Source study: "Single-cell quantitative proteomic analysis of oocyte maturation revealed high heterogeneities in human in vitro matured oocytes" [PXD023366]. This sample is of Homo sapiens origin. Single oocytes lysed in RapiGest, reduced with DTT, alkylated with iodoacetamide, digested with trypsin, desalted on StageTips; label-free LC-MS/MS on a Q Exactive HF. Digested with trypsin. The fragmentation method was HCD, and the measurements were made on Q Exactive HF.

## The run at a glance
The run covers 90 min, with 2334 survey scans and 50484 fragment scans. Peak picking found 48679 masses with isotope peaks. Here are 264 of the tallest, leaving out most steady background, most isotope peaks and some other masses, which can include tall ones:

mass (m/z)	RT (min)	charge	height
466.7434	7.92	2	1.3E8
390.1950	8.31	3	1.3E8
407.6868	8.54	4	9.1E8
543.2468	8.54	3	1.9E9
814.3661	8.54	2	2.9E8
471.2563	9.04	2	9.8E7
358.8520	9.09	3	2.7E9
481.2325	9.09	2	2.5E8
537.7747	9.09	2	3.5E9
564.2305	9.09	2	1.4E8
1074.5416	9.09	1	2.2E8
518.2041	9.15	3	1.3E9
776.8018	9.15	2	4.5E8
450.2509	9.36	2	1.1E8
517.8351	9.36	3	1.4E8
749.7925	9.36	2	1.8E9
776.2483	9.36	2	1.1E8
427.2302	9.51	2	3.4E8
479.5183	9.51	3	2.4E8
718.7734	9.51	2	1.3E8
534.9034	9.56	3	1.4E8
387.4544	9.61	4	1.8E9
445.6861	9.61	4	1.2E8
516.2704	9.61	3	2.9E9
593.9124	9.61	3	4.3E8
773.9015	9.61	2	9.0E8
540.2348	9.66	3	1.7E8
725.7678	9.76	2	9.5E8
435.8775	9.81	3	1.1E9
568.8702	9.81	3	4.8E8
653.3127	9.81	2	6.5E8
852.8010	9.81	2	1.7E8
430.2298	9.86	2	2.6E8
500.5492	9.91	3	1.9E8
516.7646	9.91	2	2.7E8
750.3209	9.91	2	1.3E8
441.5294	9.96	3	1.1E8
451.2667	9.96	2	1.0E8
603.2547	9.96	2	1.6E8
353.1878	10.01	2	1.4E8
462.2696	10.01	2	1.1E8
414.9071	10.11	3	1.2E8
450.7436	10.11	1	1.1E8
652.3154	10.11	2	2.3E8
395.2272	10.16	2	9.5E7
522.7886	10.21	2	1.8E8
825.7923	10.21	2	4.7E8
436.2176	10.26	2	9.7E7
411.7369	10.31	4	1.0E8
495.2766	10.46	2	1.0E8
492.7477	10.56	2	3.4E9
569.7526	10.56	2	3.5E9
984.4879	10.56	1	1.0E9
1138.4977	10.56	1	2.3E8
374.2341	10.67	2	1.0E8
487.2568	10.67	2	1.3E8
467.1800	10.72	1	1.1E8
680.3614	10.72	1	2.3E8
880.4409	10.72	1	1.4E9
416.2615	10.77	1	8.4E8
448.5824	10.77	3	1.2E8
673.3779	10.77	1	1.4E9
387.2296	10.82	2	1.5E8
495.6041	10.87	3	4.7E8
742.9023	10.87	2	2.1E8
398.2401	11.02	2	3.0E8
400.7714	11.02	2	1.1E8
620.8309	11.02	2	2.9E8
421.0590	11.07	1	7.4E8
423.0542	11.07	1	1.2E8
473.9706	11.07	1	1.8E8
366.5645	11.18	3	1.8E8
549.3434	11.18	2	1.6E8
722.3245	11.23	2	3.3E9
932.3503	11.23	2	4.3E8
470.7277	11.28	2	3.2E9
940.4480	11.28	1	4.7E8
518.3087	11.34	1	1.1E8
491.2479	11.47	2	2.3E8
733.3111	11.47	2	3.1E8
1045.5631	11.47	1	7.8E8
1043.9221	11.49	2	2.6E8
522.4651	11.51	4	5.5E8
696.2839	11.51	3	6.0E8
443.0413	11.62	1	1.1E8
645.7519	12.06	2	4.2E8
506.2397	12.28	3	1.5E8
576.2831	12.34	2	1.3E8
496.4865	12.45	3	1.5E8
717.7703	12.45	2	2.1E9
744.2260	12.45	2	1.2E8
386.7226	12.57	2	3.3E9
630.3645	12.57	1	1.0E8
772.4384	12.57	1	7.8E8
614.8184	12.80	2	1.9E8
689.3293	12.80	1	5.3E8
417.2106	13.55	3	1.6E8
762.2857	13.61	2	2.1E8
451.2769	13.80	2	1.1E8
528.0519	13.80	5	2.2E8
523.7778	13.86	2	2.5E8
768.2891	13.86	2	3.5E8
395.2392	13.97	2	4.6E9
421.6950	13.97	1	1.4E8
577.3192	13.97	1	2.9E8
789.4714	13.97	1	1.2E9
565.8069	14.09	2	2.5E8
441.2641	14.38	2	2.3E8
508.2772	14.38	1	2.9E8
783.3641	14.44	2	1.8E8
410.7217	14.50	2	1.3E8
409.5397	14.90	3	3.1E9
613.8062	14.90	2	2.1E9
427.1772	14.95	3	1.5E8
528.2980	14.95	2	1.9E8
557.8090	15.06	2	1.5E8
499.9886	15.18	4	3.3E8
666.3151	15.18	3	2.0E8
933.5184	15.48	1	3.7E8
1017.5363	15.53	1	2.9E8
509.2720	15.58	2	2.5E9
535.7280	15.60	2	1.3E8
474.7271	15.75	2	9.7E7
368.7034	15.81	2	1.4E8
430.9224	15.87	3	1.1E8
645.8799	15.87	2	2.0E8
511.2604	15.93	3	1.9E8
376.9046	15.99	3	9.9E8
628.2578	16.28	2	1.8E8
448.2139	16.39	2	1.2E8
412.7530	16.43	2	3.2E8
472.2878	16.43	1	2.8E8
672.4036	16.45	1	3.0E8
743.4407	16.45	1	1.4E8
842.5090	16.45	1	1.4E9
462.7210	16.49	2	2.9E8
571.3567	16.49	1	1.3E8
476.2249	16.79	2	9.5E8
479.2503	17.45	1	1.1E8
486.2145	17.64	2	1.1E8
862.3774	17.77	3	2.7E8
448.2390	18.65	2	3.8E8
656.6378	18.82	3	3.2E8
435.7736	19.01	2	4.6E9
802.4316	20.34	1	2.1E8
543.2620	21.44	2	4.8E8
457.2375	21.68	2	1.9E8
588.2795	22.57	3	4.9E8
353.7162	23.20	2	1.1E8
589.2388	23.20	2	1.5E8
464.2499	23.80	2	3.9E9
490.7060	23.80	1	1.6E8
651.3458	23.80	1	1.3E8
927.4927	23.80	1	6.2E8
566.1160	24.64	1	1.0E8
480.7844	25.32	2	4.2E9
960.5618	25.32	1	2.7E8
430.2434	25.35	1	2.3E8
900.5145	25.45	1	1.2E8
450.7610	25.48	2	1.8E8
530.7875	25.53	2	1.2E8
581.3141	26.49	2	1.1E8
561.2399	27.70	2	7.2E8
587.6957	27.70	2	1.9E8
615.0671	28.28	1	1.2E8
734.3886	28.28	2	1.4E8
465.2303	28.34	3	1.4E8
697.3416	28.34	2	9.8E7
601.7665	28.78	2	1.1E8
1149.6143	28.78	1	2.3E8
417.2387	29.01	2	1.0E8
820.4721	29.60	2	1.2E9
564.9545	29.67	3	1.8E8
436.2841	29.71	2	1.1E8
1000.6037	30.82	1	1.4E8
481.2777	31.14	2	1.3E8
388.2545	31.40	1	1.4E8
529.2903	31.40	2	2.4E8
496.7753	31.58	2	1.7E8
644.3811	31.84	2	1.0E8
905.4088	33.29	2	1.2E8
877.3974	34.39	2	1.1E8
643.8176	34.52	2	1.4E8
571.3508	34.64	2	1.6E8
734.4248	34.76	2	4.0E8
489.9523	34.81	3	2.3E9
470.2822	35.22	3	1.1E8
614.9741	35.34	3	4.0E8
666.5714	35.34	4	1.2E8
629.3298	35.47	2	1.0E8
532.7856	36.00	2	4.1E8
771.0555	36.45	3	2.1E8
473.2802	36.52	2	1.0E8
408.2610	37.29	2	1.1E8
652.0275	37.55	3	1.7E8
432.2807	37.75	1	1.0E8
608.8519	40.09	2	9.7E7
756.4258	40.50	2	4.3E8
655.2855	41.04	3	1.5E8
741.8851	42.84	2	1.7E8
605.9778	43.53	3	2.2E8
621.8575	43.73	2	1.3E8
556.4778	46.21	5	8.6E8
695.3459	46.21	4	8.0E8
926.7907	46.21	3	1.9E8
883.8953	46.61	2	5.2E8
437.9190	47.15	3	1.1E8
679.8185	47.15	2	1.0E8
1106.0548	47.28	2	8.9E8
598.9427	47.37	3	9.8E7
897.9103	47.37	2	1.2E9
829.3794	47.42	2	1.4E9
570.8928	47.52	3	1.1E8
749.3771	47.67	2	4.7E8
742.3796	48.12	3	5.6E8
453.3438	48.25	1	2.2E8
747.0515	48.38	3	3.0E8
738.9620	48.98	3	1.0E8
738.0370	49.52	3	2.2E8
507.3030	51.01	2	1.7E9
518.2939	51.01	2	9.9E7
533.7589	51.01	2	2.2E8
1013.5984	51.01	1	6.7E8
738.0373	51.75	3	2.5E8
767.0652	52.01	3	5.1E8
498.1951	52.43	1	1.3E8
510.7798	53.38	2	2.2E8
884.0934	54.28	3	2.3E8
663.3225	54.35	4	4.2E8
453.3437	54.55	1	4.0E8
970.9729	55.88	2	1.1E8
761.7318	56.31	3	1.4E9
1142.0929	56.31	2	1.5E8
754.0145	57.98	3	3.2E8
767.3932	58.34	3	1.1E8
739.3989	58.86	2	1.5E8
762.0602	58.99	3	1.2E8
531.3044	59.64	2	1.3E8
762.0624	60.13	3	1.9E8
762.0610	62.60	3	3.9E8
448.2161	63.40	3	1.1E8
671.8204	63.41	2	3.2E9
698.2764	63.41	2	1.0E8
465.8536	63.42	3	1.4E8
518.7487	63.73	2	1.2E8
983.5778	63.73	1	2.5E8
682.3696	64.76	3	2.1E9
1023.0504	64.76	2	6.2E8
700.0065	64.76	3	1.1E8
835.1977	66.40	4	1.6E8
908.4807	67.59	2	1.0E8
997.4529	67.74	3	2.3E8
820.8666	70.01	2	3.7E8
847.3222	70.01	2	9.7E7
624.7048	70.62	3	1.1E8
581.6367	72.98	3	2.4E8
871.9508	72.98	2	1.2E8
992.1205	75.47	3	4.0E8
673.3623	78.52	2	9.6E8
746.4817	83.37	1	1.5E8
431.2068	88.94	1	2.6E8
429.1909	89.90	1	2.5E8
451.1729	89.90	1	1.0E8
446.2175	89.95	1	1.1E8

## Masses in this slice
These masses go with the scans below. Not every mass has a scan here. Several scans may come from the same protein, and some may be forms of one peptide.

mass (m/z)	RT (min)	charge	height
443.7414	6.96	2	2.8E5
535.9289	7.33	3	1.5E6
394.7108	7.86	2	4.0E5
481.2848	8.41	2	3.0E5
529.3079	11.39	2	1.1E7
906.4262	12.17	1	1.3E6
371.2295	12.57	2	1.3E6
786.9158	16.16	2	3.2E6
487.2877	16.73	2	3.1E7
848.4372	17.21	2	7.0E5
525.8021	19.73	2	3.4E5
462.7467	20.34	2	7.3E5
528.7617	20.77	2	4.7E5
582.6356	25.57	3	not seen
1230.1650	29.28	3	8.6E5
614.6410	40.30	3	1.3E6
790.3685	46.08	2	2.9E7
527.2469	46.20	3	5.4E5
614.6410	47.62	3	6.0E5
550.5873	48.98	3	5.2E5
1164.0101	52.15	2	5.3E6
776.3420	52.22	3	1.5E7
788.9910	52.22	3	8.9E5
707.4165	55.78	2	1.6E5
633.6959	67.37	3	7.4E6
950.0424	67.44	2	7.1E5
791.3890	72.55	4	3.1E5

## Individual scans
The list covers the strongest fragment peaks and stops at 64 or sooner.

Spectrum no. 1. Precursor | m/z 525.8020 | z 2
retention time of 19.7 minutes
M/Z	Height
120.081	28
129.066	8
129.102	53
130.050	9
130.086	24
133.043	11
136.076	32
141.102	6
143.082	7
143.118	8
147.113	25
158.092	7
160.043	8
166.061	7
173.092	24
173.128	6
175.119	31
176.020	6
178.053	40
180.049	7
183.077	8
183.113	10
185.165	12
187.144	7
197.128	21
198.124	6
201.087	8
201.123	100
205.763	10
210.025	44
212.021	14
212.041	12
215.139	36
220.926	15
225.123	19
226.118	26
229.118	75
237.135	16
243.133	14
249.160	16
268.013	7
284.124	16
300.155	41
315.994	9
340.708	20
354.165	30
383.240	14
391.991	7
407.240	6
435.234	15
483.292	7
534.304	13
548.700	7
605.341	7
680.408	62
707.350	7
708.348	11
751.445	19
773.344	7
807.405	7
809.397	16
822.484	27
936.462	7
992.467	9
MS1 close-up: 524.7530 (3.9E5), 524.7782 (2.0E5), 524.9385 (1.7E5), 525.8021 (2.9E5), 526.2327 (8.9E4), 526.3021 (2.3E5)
Candidate: DLAAPSLHVK
How sure: 0.99
Interpreted peaks: [(201.123, "a2"), (229.118, "b2"), (680.408, "y6"), (129.102, "y1-H2O"), (300.155, "b3"), (822.484, "y8"), (147.113, "y1"), (130.086, "y1-NH3"), (340.708, "y6²⁺"), (751.445, "y7"), (435.234, "int PSLH"), (383.240, "y3"), (534.304, "int PSLHV")]

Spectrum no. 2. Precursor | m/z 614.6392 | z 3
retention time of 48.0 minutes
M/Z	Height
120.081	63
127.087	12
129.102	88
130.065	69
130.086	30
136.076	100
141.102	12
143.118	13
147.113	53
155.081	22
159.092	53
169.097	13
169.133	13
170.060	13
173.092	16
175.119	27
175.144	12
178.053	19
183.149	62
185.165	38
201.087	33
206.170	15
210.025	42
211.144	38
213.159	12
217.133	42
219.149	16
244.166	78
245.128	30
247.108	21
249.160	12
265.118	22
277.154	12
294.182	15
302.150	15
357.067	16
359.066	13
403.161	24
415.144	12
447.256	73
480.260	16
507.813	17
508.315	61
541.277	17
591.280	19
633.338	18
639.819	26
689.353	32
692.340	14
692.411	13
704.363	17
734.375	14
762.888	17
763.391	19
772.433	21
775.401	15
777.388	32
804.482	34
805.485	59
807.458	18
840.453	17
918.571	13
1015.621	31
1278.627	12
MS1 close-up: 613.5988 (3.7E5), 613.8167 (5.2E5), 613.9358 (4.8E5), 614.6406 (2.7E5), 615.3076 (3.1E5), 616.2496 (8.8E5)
Candidate: YGPFVADFADKLNEQK
How sure: 0.90
Interpreted peaks: [(136.076, "imm Y"), (129.102, "y1-H2O"), (120.081, "imm F"), (147.113, "y1"), (689.353, "y12²⁺"), (130.086, "y1-NH3"), (639.819, "y11²⁺"), (763.391, "y13²⁺ 13C"), (541.277, "y14³⁺"), (762.888, "y13²⁺"), (1278.627, "y11")]

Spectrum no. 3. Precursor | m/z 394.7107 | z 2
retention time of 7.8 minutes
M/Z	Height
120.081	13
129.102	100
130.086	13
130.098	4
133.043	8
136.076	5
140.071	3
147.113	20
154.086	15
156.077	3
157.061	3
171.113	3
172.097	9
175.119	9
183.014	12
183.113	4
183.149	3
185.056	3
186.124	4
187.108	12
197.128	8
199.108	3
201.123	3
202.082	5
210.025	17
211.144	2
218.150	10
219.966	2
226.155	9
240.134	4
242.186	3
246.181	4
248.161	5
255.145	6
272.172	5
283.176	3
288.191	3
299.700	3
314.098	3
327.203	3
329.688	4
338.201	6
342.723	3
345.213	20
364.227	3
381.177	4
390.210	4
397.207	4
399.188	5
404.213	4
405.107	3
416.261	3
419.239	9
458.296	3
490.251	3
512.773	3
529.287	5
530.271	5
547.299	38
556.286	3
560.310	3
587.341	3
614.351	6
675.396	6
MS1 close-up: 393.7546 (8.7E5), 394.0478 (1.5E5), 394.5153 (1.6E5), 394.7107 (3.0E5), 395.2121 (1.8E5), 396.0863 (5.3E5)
Candidate: SNEIPTK
How sure: 0.99
Interpreted peaks: [(129.102, "y1-H2O"), (345.213, "y3"), (147.113, "y1"), (130.086, "y1-NH3"), (248.161, "y2"), (202.082, "b2"), (185.056, "b2-NH3"), (458.296, "y4"), (327.203, "y3-H2O"), (587.341, "y5"), (314.098, "b3-NH3")]

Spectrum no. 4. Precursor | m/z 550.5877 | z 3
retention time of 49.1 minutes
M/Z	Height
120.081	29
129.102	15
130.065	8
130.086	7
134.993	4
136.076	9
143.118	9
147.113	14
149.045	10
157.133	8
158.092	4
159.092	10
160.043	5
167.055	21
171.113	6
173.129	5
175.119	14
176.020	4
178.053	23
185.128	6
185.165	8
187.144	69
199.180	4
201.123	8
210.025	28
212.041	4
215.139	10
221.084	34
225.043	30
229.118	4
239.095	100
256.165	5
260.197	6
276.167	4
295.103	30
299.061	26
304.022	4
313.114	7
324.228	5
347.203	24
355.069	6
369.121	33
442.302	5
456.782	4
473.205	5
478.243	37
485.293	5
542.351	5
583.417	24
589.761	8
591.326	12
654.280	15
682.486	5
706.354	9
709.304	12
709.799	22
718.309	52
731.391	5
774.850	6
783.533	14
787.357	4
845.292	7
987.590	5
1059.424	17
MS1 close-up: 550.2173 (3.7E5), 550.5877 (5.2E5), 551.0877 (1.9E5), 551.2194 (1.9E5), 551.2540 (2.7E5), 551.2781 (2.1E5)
Candidate: TLQESSFEDIMATR with a sodium ion in place of a proton (+21.982 Da) (unlocalised)
How sure: 0.90
Interpreted peaks: [(187.144, "a2"), (718.309, "y12²⁺"), (478.243, "y4"), (120.081, "imm F"), (347.203, "y3"), (709.799, "y12-NH3²⁺"), (1059.424, "b9"), (654.280, "y11²⁺"), (175.119, "y1"), (709.304, "y12-H2O²⁺"), (591.326, "y5"), (215.139, "b2"), (706.354, "y6"), (774.850, "y13²⁺"), (276.167, "y2"), (158.092, "y1-NH3")]

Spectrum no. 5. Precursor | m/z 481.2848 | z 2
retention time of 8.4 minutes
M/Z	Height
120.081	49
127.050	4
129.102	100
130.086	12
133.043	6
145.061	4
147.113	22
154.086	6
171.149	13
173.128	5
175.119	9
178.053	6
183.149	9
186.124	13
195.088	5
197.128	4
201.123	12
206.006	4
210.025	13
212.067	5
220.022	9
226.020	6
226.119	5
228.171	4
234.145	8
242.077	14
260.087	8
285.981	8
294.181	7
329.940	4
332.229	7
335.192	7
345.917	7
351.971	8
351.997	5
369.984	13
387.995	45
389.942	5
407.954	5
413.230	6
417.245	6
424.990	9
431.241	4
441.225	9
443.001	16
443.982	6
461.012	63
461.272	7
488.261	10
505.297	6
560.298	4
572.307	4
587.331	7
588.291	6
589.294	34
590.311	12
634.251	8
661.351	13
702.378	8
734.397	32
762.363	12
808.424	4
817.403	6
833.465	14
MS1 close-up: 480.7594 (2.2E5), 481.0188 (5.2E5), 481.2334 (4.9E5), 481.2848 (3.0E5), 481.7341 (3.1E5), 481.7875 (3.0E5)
Candidate: KVFVGHFK
How sure: 0.99
Interpreted peaks: [(129.102, "y1-H2O"), (120.081, "imm F"), (734.397, "y6"), (147.113, "y1"), (833.465, "y7"), (130.086, "y1-NH3"), (488.261, "y4"), (441.225, "int FVGH"), (587.331, "y5"), (294.181, "y2"), (413.230, "y3-H2O"), (431.241, "y3"), (228.171, "b2")]

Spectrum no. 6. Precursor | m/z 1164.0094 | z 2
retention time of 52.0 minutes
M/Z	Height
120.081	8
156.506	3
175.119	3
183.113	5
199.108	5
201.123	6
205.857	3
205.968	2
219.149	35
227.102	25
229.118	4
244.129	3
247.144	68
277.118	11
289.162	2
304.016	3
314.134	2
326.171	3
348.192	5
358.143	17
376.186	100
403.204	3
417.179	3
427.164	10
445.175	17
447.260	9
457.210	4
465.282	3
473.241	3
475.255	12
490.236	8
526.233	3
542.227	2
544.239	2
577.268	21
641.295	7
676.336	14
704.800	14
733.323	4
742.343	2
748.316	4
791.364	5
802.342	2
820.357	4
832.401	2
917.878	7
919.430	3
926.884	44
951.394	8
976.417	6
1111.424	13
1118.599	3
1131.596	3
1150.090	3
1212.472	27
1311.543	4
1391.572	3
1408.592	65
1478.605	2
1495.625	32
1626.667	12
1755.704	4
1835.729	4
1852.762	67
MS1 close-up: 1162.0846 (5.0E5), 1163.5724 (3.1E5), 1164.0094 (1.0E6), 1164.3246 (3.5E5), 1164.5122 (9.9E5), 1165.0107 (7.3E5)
Candidate: VFEVPEMSPVTC[+57.0215]C[+57.0215]DVSSNNR
How sure: 0.99
Interpreted peaks: [(376.186, "b3"), (247.144, "b2"), (1852.762, "y16"), (1408.592, "y12"), (926.884, "y16²⁺"), (219.149, "a2"), (1495.625, "y13"), (1212.472, "y10"), (227.102, "int PE"), (577.268, "y5"), (358.143, "int PEM"), (445.175, "int PEMS"), (676.336, "y6"), (704.800, "y12²⁺"), (1111.424, "y9"), (1626.667, "y14"), (475.255, "b4"), (277.118, "int FE"), (447.260, "a4"), (951.394, "y8"), (120.081, "imm F"), (490.236, "y4"), (917.878, "y16-H2O²⁺"), (641.295, "int PEMSPV"), (201.123, "int VT"), (976.417, "y17²⁺"), (183.113, "int VT-H2O"), (199.108, "int PE-CO"), (791.364, "y7"), (348.192, "a3"), (1835.729, "y16-NH3"), (748.316, "y13²⁺"), (229.118, "int EV"), (1755.704, "y15"), (1311.543, "y11"), (457.210, "int VPEM"), (919.430, "b8"), (175.119, "y1"), (403.204, "y3"), (473.241, "int FEVP"), (326.171, "int EVP"), (1391.572, "y12-NH3"), (542.227, "int PEMSP"), (289.162, "y2"), (1478.605, "y13-NH3")]

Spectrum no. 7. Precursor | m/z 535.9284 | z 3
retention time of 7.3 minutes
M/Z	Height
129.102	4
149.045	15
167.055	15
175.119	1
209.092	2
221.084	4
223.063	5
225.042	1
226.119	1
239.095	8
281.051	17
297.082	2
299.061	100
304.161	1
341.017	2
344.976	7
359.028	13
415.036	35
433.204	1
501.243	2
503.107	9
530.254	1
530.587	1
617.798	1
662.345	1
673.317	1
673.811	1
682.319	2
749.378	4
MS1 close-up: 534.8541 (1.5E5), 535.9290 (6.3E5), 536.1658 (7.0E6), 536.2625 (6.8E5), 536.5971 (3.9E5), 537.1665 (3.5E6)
Candidate: NKEEDLQSTKEER
How sure: 0.90
Interpreted peaks: [(749.378, "y6"), (682.319, "y11²⁺"), (304.161, "y2"), (617.798, "y10²⁺"), (226.119, "b2-NH3"), (673.811, "y11-NH3²⁺"), (673.317, "y11-H2O²⁺"), (662.345, "y5"), (530.587, "prec-NH3³⁺ 13C"), (433.204, "y3"), (175.119, "y1"), (530.254, "prec-NH3³⁺")]

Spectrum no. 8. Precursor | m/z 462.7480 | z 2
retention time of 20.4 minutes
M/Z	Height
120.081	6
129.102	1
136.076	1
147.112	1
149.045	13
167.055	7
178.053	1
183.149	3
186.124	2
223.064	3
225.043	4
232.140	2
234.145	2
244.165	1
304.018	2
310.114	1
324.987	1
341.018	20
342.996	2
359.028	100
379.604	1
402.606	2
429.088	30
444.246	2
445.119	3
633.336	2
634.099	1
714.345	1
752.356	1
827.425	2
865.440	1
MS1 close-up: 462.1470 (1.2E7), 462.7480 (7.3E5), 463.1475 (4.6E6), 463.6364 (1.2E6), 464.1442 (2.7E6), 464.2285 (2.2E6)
Candidate: PLEYQFK
How sure: 0.70
Interpreted peaks: [(120.081, "imm F"), (183.149, "a2"), (827.425, "y6"), (129.102, "y1-H2O"), (714.345, "y5"), (147.112, "y1"), (136.076, "imm Y")]

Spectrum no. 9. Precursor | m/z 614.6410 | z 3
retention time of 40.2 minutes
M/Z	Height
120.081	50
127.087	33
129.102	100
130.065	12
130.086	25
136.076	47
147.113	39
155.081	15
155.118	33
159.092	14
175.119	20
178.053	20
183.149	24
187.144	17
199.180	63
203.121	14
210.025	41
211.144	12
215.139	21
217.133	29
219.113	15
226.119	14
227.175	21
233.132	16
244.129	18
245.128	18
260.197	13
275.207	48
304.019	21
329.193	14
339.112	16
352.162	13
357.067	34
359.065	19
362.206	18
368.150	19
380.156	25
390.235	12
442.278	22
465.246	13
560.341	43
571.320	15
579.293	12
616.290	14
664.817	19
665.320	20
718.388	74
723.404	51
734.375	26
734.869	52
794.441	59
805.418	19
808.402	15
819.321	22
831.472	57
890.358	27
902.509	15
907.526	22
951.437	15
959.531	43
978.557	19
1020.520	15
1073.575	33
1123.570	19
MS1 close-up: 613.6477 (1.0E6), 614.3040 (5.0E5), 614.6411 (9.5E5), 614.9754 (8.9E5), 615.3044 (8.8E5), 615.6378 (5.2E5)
Candidate: no peptide assigned

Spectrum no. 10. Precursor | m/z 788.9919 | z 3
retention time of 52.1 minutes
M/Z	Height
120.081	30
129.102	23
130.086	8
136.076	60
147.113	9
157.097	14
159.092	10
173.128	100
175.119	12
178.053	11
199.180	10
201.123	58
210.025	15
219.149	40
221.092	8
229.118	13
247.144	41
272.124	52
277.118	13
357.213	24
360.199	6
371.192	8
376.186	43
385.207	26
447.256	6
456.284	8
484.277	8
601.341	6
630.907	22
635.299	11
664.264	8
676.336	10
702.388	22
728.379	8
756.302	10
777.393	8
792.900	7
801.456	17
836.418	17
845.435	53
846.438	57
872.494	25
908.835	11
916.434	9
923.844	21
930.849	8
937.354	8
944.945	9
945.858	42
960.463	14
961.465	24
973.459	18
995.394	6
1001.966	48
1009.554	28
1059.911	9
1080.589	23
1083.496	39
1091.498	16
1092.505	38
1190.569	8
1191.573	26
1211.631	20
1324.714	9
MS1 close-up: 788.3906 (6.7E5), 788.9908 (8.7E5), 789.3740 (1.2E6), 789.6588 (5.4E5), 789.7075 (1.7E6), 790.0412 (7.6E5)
Candidate: VFEVPEMSPVTC[+57.0215]C[+57.0215]DVSSNNR with a calcium ion in place of two protons (+37.947 Da) (unlocalised)
How sure: 0.40
Interpreted peaks: [(376.186, "b3"), (945.858, "y16²⁺"), (247.144, "b2"), (219.149, "a2"), (120.081, "imm F"), (175.119, "y1"), (676.336, "y6"), (1059.911, "y18²⁺"), (995.394, "y17²⁺")]

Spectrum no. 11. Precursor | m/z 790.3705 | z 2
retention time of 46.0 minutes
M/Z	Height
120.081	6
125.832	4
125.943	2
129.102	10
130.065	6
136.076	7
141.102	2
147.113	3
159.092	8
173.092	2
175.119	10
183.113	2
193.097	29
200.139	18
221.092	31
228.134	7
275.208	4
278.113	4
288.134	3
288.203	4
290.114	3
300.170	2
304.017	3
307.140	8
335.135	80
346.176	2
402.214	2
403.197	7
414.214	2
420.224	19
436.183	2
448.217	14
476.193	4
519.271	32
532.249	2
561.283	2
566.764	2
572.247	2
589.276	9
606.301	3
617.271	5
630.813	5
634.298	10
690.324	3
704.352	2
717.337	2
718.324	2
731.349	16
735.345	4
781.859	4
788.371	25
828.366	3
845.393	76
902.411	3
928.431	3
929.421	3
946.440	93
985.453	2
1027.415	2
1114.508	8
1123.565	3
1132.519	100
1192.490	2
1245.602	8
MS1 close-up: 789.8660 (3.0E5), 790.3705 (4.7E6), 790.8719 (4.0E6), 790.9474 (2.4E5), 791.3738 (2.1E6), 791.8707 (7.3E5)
Candidate: GYNIWTGGPDAC[+57.0215]LR
How sure: 0.99
Interpreted peaks: [(946.440, "b9"), (335.135, "b3"), (845.393, "y8"), (519.271, "y4"), (221.092, "b2"), (193.097, "a2"), (788.371, "y7"), (420.224, "a4"), (200.139, "int NI-CO"), (731.349, "y6"), (448.217, "b4"), (175.119, "y1"), (634.298, "b5"), (307.140, "a3"), (159.092, "imm W"), (1245.602, "y11"), (228.134, "int NI"), (136.076, "imm Y"), (617.271, "b5-NH3"), (278.113, "int YN"), (735.345, "b6"), (288.203, "y2"), (781.859, "prec-NH3²⁺"), (606.301, "a5"), (928.431, "b9-H2O"), (828.366, "y8-NH3"), (288.134, "int WT"), (929.421, "b9-NH3"), (300.170, "int IW"), (566.764, "y10²⁺"), (718.324, "b6-NH3"), (414.214, "int NIW"), (717.337, "b6-H2O")]

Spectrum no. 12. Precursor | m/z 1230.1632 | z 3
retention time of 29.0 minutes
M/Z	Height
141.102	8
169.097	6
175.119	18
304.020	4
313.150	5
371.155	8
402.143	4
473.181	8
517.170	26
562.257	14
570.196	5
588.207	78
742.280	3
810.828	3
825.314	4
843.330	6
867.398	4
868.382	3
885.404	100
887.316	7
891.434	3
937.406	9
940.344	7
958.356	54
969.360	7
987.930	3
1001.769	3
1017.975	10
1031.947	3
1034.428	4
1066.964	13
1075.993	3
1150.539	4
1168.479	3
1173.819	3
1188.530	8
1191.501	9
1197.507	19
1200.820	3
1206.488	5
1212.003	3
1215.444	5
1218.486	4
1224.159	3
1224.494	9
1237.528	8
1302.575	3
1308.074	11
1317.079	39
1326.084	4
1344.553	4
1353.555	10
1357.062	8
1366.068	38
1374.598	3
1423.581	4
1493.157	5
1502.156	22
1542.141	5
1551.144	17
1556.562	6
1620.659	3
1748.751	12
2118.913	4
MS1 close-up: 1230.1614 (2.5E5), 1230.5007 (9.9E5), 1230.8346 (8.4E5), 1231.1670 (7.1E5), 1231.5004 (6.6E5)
Candidate: APGSC[+57.0215]DPGTDPC[+57.0215]PEDASTPRPPEASSS[+79.9663]PPEGSQDR
How sure: 0.55
Other candidates: APGSC[+57.0215]DPGTDPC[+57.0215]PEDASTPRPPEAS[+79.9663]SSPPEGSQDR (0.20); APGSC[+57.0215]DPGTDPC[+57.0215]PEDASTPRPPEASS[+79.9663]SPPEGSQDR (0.10)
Interpreted peaks (best match): [(885.404, "y8"), (588.207, "b6"), (958.356, "b10"), (1317.079, "y25-H3PO4²⁺"), (1366.068, "y25²⁺"), (517.170, "int PGSC[+57.0215]D"), (1502.156, "y29-H3PO4²⁺"), (1197.507, "prec-H3PO4³⁺"), (175.119, "y1"), (1551.144, "y29²⁺"), (562.257, "y5"), (1066.964, "y20²⁺"), (1353.555, "b27-H3PO4²⁺"), (1017.975, "y20-H3PO4²⁺"), (937.406, "y17²⁺"), (1224.494, "prec-NH3³⁺"), (1188.530, "y23-H3PO4²⁺"), (141.102, "a2"), (1237.528, "y23²⁺"), (371.155, "int DPGT"), (473.181, "b5"), (1357.062, "y25-H2O²⁺"), (940.344, "b10-H2O"), (843.330, "b9"), (169.097, "b2"), (1556.562, "b15"), (1206.488, "y34³⁺"), (1215.444, "b12"), (570.196, "b6-H2O"), (313.150, "b4"), (1542.141, "y29-H2O²⁺"), (867.398, "y8-H2O"), (402.143, "int PGSC[+57.0215]"), (825.314, "b9-H2O"), (1423.581, "y26²⁺"), (1374.598, "y26-H3PO4²⁺"), (987.930, "y18²⁺"), (868.382, "y8-NH3"), (810.828, "y15²⁺"), (742.280, "b8"), (1620.659, "y15"), (1224.159, "prec-H2O³⁺")]

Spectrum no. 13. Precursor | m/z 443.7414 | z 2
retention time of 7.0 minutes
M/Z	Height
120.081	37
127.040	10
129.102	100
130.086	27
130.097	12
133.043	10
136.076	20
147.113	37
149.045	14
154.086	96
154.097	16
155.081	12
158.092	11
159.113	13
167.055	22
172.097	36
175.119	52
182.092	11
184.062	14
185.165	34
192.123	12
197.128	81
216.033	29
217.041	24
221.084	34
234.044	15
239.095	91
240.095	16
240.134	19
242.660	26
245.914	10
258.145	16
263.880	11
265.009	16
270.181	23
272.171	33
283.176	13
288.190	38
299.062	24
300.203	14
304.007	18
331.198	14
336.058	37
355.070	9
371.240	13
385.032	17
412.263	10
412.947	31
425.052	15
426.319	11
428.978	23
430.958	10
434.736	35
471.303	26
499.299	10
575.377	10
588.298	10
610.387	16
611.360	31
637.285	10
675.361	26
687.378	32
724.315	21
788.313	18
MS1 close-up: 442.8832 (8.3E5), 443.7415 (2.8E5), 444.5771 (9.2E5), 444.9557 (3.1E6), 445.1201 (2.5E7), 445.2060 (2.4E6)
Candidate: QASTQVPR
How sure: 0.90
Interpreted peaks: [(175.119, "y1"), (434.736, "prec-H2O²⁺"), (272.171, "y2"), (687.378, "y6"), (371.240, "y3"), (182.092, "b2-H2O"), (158.092, "y1-NH3"), (499.299, "y4")]

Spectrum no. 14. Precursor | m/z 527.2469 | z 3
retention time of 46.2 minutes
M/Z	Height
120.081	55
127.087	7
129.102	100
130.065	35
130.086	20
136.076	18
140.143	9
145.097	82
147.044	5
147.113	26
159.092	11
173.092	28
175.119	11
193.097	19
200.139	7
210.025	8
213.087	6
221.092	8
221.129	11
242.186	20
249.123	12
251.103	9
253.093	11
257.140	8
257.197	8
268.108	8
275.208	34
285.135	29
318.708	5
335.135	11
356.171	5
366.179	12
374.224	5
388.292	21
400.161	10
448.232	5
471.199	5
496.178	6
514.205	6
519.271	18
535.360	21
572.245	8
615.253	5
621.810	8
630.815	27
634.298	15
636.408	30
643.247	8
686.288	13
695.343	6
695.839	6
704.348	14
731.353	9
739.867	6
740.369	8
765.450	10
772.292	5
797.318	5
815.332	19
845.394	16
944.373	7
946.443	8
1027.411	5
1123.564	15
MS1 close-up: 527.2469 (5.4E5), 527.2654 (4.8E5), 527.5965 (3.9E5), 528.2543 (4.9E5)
The same neutral mass as scan 11, at another charge and at about the same time. Shared peaks include that scan's b2, b3, b5, b9, y1, y4, y6 and y8.
Candidate: GYNIWTGGPDAC[+57.0215]LR
How sure: 0.90
Interpreted peaks: [(193.097, "a2"), (136.076, "imm Y"), (519.271, "y4"), (845.394, "y8"), (634.298, "b5"), (366.179, "y6²⁺"), (159.092, "imm W"), (335.135, "b3"), (175.119, "y1"), (731.353, "y6"), (221.092, "b2"), (946.443, "b9"), (448.232, "y3")]

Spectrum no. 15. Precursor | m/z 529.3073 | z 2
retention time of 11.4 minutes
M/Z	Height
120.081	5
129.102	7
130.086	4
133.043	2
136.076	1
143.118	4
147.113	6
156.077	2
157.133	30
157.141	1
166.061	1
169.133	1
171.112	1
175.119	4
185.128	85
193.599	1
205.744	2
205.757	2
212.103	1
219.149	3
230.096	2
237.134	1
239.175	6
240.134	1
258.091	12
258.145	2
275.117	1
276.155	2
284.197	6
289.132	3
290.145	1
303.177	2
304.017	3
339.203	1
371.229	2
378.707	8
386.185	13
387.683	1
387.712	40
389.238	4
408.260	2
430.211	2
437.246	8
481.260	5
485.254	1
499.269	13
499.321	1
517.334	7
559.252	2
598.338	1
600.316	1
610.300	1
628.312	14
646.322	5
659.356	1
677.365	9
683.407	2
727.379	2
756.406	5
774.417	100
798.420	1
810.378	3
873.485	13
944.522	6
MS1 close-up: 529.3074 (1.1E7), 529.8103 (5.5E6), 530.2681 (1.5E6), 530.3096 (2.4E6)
Candidate: LAVPC[+57.0215]KLEK
How sure: 0.99
Interpreted peaks: [(774.417, "y6"), (185.128, "b2"), (387.712, "y6²⁺"), (157.133, "a2"), (628.312, "int PC[+57.0215]KLE"), (386.185, "int PC[+57.0215]K"), (499.269, "int PC[+57.0215]KL"), (873.485, "y7"), (258.091, "int PC[+57.0215]"), (677.365, "y5"), (437.246, "y7²⁺"), (378.707, "y6-H2O²⁺"), (129.102, "y1-H2O"), (517.334, "y4"), (944.522, "y8"), (147.113, "y1"), (284.197, "b3"), (756.406, "y6-H2O"), (389.238, "y3"), (130.086, "y1-NH3"), (143.118, "int AV-CO"), (289.132, "int C[+57.0215]K"), (230.096, "int PC[+57.0215]-CO"), (276.155, "y2"), (258.145, "y2-H2O"), (133.043, "imm C(cam)"), (371.229, "y3-H2O"), (499.321, "y4-H2O"), (485.254, "int VPC[+57.0215]K"), (171.112, "int AV"), (659.356, "y5-H2O")]

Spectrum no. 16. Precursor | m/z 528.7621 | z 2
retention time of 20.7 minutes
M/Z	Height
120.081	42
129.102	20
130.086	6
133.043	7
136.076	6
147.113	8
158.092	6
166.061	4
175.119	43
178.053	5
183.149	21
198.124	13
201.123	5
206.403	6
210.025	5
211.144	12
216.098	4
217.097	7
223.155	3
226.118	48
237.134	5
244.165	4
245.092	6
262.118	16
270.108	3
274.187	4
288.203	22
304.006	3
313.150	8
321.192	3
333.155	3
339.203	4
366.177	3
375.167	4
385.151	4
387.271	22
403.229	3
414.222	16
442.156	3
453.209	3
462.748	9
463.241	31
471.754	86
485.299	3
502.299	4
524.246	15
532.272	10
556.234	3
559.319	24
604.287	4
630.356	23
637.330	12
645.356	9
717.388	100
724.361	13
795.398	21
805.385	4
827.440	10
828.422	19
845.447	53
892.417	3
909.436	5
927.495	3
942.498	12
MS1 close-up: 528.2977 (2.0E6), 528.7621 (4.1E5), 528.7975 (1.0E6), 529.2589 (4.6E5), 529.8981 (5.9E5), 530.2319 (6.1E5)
Candidate: FNASIAYDR
How sure: 0.99
Interpreted peaks: [(175.119, "y1"), (120.081, "imm F"), (795.398, "y7"), (262.118, "b2"), (524.246, "y4"), (724.361, "y6"), (637.330, "y5"), (136.076, "imm Y"), (158.092, "y1-NH3"), (245.092, "b2-NH3"), (909.436, "y8"), (892.417, "y8-NH3"), (333.155, "b3"), (453.209, "y3")]
Another precursor seems to contribute: LPQSAGDLVR (2+), giving b2 211.144, y2 274.187, b3 339.203, y3 387.271, y4 502.299, y5 559.319, y6 630.356, y7 717.388, y8 845.447, y9 942.498

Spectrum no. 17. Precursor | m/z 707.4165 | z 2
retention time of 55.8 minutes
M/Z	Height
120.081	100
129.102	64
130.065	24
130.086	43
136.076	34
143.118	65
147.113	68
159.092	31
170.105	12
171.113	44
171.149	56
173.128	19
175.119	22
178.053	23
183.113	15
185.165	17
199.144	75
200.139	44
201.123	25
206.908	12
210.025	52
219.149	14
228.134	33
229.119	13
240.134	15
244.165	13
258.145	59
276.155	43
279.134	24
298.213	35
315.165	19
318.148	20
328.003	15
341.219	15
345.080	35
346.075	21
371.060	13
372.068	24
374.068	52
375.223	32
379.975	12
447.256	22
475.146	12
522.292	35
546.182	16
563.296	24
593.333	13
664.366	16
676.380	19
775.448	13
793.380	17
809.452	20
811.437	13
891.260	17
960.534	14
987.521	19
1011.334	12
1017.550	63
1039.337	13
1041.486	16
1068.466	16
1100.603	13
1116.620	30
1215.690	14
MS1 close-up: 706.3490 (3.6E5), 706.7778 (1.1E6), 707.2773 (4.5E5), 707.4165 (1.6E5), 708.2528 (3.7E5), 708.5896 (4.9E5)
Candidate: VVVVGGQVIGSMLR
How sure: 0.99
Interpreted peaks: [(199.144, "b2"), (1017.550, "y10"), (258.145, "int IGS"), (171.149, "a2"), (298.213, "b3"), (1116.620, "y11"), (563.296, "y5"), (175.119, "y1"), (676.380, "y6"), (341.219, "int QVI"), (240.134, "int IGS-H2O"), (1215.690, "y12"), (960.534, "y9"), (775.448, "y7")]

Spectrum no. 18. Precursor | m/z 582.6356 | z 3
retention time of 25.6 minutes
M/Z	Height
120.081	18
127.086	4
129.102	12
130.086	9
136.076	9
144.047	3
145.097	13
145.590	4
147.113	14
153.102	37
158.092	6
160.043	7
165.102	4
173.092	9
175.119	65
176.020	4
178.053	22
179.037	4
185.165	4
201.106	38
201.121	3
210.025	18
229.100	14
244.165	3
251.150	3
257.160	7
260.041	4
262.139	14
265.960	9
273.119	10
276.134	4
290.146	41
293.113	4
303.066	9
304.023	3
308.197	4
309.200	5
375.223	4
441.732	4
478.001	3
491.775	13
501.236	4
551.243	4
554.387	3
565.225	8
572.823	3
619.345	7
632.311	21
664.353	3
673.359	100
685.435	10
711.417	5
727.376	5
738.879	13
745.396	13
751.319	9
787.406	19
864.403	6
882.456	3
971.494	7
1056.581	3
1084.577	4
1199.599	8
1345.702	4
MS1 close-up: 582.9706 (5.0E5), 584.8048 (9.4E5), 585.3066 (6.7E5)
Candidate: ATPMPSRPSTTPFIDK
How sure: 0.90
Interpreted peaks: [(673.359, "y12²⁺"), (787.406, "y14²⁺"), (120.081, "imm F"), (147.113, "y1"), (262.139, "y2"), (145.097, "a2"), (738.879, "y13²⁺"), (129.102, "y1-H2O"), (173.092, "b2"), (130.086, "y1-NH3"), (619.345, "y5"), (375.223, "y3"), (1345.702, "y12"), (664.353, "y12-H2O²⁺")]

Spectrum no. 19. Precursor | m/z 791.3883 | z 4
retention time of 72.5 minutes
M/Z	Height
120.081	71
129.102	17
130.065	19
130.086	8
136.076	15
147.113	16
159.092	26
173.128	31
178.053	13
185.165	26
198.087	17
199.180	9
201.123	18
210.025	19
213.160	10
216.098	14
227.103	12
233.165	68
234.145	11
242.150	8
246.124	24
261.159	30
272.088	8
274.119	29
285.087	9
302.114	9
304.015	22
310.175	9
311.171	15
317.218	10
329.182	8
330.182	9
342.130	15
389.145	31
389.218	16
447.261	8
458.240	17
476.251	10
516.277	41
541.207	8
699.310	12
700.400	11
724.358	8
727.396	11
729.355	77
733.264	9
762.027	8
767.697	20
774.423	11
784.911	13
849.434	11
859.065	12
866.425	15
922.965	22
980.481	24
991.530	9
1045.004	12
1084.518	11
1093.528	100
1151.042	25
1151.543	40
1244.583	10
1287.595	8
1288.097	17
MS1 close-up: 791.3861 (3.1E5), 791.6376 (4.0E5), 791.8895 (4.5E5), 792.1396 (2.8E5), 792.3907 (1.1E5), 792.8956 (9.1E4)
Candidate: FLQSISWDPEDFEDAWKRPDALPGQSK
How sure: 0.99
Interpreted peaks: [(1093.528, "y19²⁺"), (729.355, "y19³⁺"), (120.081, "imm F"), (233.165, "a2"), (516.277, "y5"), (1151.543, "y20²⁺ 13C"), (389.145, "int SWD"), (173.128, "int SI-CO"), (261.159, "b2"), (274.119, "int SW"), (159.092, "imm W"), (1151.042, "y20²⁺"), (246.124, "int SW-CO"), (980.481, "y17²⁺"), (922.965, "y16²⁺"), (767.697, "y20³⁺"), (201.123, "int SI"), (1288.097, "y22²⁺ 13C"), (129.102, "y1-H2O"), (458.240, "b4-H2O"), (198.087, "int QS-H2O"), (147.113, "y1"), (389.218, "b3"), (311.171, "int LQS-H2O"), (342.130, "int DPE"), (216.098, "int QS"), (784.911, "y14²⁺"), (1045.004, "y18²⁺"), (227.103, "int PE"), (727.396, "y13²⁺"), (849.434, "y15²⁺"), (1084.518, "y19-H2O²⁺"), (234.145, "y2"), (700.400, "y7"), (476.251, "b4"), (302.114, "int WD"), (733.264, "int PEDFED"), (242.150, "int LQ"), (130.086, "y1-NH3"), (329.182, "int LQS"), (1287.595, "y22²⁺")]

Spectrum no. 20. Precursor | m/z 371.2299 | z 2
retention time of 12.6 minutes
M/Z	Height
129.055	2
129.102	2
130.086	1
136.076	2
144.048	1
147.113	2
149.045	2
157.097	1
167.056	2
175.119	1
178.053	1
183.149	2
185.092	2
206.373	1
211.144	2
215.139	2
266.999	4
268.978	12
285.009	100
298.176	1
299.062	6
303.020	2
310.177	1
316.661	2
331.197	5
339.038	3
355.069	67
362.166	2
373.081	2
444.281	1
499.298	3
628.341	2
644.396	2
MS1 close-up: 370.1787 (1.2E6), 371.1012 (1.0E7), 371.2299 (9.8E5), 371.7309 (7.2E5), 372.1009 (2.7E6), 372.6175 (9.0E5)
Candidate: PSILPSK
How sure: 0.75
Interpreted peaks: [(331.197, "y3"), (185.092, "b2"), (129.102, "y1-H2O"), (644.396, "y6"), (147.113, "y1"), (157.097, "a2"), (298.176, "b3"), (130.086, "y1-NH3"), (444.281, "y4")]

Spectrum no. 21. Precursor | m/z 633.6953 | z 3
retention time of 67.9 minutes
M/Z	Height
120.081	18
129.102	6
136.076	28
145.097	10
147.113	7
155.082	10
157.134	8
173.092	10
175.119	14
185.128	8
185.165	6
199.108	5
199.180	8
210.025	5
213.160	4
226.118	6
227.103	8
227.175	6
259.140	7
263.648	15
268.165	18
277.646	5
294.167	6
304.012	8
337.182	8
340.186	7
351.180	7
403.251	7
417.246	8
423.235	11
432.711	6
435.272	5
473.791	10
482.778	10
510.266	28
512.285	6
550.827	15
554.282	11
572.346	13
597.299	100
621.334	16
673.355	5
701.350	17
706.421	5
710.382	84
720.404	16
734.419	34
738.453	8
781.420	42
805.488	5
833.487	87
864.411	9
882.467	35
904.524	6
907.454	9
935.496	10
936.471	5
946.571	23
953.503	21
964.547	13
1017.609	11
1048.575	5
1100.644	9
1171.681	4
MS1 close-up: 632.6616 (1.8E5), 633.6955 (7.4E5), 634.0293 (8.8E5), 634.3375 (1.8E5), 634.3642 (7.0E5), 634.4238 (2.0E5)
Candidate: ILAHGELVLATAISSFTR
How sure: 0.99
Interpreted peaks: [(597.299, "y5"), (833.487, "b8"), (710.382, "y6"), (781.420, "y7"), (882.467, "y8"), (734.419, "b7"), (510.266, "y4"), (946.571, "b9"), (953.503, "y9"), (120.081, "imm F"), (621.334, "b6"), (550.827, "b11-H2O²⁺"), (175.119, "y1"), (1017.609, "b10"), (423.235, "y3"), (155.082, "int AT-H2O"), (935.496, "y9-H2O"), (145.097, "int AT-CO"), (173.092, "int AT"), (473.791, "b9²⁺"), (1100.644, "b11-H2O"), (417.246, "b8²⁺"), (185.128, "int LA"), (199.180, "a2"), (157.134, "int LA-CO"), (259.140, "y2-NH3"), (227.175, "b2"), (185.165, "int LV-CO"), (1048.575, "y10-H2O"), (805.488, "a8"), (936.471, "y9-NH3"), (435.272, "b4"), (706.421, "a7"), (213.160, "int LV"), (1171.681, "b12-H2O")]

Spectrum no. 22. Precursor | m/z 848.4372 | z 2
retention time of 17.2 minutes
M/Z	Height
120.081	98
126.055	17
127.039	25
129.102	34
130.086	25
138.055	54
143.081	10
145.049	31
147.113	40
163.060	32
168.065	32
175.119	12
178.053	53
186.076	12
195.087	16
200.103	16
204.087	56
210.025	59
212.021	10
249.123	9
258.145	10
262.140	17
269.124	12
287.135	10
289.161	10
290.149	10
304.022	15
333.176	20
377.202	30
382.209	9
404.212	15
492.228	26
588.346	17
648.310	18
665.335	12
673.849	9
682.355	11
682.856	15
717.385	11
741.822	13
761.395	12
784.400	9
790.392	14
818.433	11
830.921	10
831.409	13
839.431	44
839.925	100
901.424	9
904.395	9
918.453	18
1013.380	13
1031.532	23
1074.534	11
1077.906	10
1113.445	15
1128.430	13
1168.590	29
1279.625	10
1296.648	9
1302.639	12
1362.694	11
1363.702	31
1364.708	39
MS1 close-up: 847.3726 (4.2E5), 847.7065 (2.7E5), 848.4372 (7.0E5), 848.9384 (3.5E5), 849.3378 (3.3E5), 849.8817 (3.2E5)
Candidate: QASIQHIQNAIDTEK
How sure: 0.99
Interpreted peaks: [(839.925, "prec-NH3²⁺"), (839.431, "prec-H2O²⁺"), (147.113, "y1"), (129.102, "y1-H2O"), (377.202, "y3"), (1168.590, "y10"), (492.228, "y4"), (130.086, "y1-NH3"), (1031.532, "y9"), (648.310, "b6-NH3"), (918.453, "y8"), (200.103, "b2"), (790.392, "y7"), (269.124, "b3-H2O"), (1302.639, "b12-NH3"), (665.335, "b6"), (761.395, "b7-NH3"), (1074.534, "b10-NH3"), (258.145, "y2-H2O"), (1279.625, "y11-NH3"), (287.135, "b3"), (1296.648, "y11"), (901.424, "y8-NH3"), (382.209, "b4-H2O"), (784.400, "y14²⁺")]

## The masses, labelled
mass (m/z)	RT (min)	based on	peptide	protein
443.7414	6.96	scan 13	QASTQVPR	PABPC1L
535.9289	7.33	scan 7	NKEEDLQSTKEER	ERLEC1
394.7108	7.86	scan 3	SNEIPTK	ERLEC1
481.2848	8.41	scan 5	KVFVGHFK	PABPC1L
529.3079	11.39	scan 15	LAVPC[+57.0215]KLEK	TLE6
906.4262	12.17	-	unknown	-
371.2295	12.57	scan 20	PSILPSK (uncertain)	MAP4 (or a close relative), if the peptide is right
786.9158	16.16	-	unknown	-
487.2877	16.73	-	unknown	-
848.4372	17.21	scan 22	QASIQHIQNAIDTEK	ATP5PB
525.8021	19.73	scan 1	DLAAPSLHVK	TLE6
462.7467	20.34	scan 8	PLEYQFK (uncertain)	TLE6, if the peptide is right
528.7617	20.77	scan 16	FNASIAYDR	ASL
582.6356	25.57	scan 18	ATPMPSRPSTTPFIDK	MAP4
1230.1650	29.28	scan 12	APGSC[+57.0215]DPGTDPC[+57.0215]PEDASTPRPPEASSS[+79.9663]PPEGSQDR (site uncertain)	TLE6
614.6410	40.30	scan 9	unknown	-
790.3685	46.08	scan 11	GYNIWTGGPDAC[+57.0215]LR	TLE6
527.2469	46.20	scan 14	GYNIWTGGPDAC[+57.0215]LR	TLE6
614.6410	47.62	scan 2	YGPFVADFADKLNEQK	ATP5PB
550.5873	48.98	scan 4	TLQESSFEDIMATR and a sodium ion in place of a proton (+21.982 Da), position not fixed by the fragments	TLE6
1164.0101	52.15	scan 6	VFEVPEMSPVTC[+57.0215]C[+57.0215]DVSSNNR	TLE6
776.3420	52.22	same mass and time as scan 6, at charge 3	VFEVPEMSPVTC[+57.0215]C[+57.0215]DVSSNNR	TLE6
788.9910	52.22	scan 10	VFEVPEMSPVTC[+57.0215]C[+57.0215]DVSSNNR plus a calcium ion in place of two protons (+37.947 Da), site not determined (only a guess)	TLE6, if the peptide is right
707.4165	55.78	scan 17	VVVVGGQVIGSMLR	RIMKLA
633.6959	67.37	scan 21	ILAHGELVLATAISSFTR	TLE6
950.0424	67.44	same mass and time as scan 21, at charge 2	ILAHGELVLATAISSFTR	TLE6
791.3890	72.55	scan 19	FLQSISWDPEDFEDAWKRPDALPGQSK	TLE6

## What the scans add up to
- Scans 1, 4, 6, 11, 12, 14, 15, 19 and 21: 8 peptides of Transducin-like enhancer protein 6 (TLE6, Q9H808). These scans cover residues 114-127, 192-226, 243-269, 271-279, 282-299, 363-372, 431-444 and 536-555 of its 572 residues. Scans 8 and 10 may belong here too.
- Scans 2 and 22: 2 peptides of ATP synthase peripheral stalk subunit b, mitochondrial (ATP5PB, P24539). These scans cover residues 116-131 and 140-154 of its 256 residues.
- Scans 3 and 7: 2 peptides of Endoplasmic reticulum lectin 1 (ERLEC1, Q96DZ1). These scans cover residues 173-179 and 291-303 of its 483 residues.
- Scans 5 and 13: 2 peptides of Polyadenylate-binding protein 1-like (PABPC1L, Q4VXU2). These scans cover residues 167-174 and 471-478 of its 619 residues.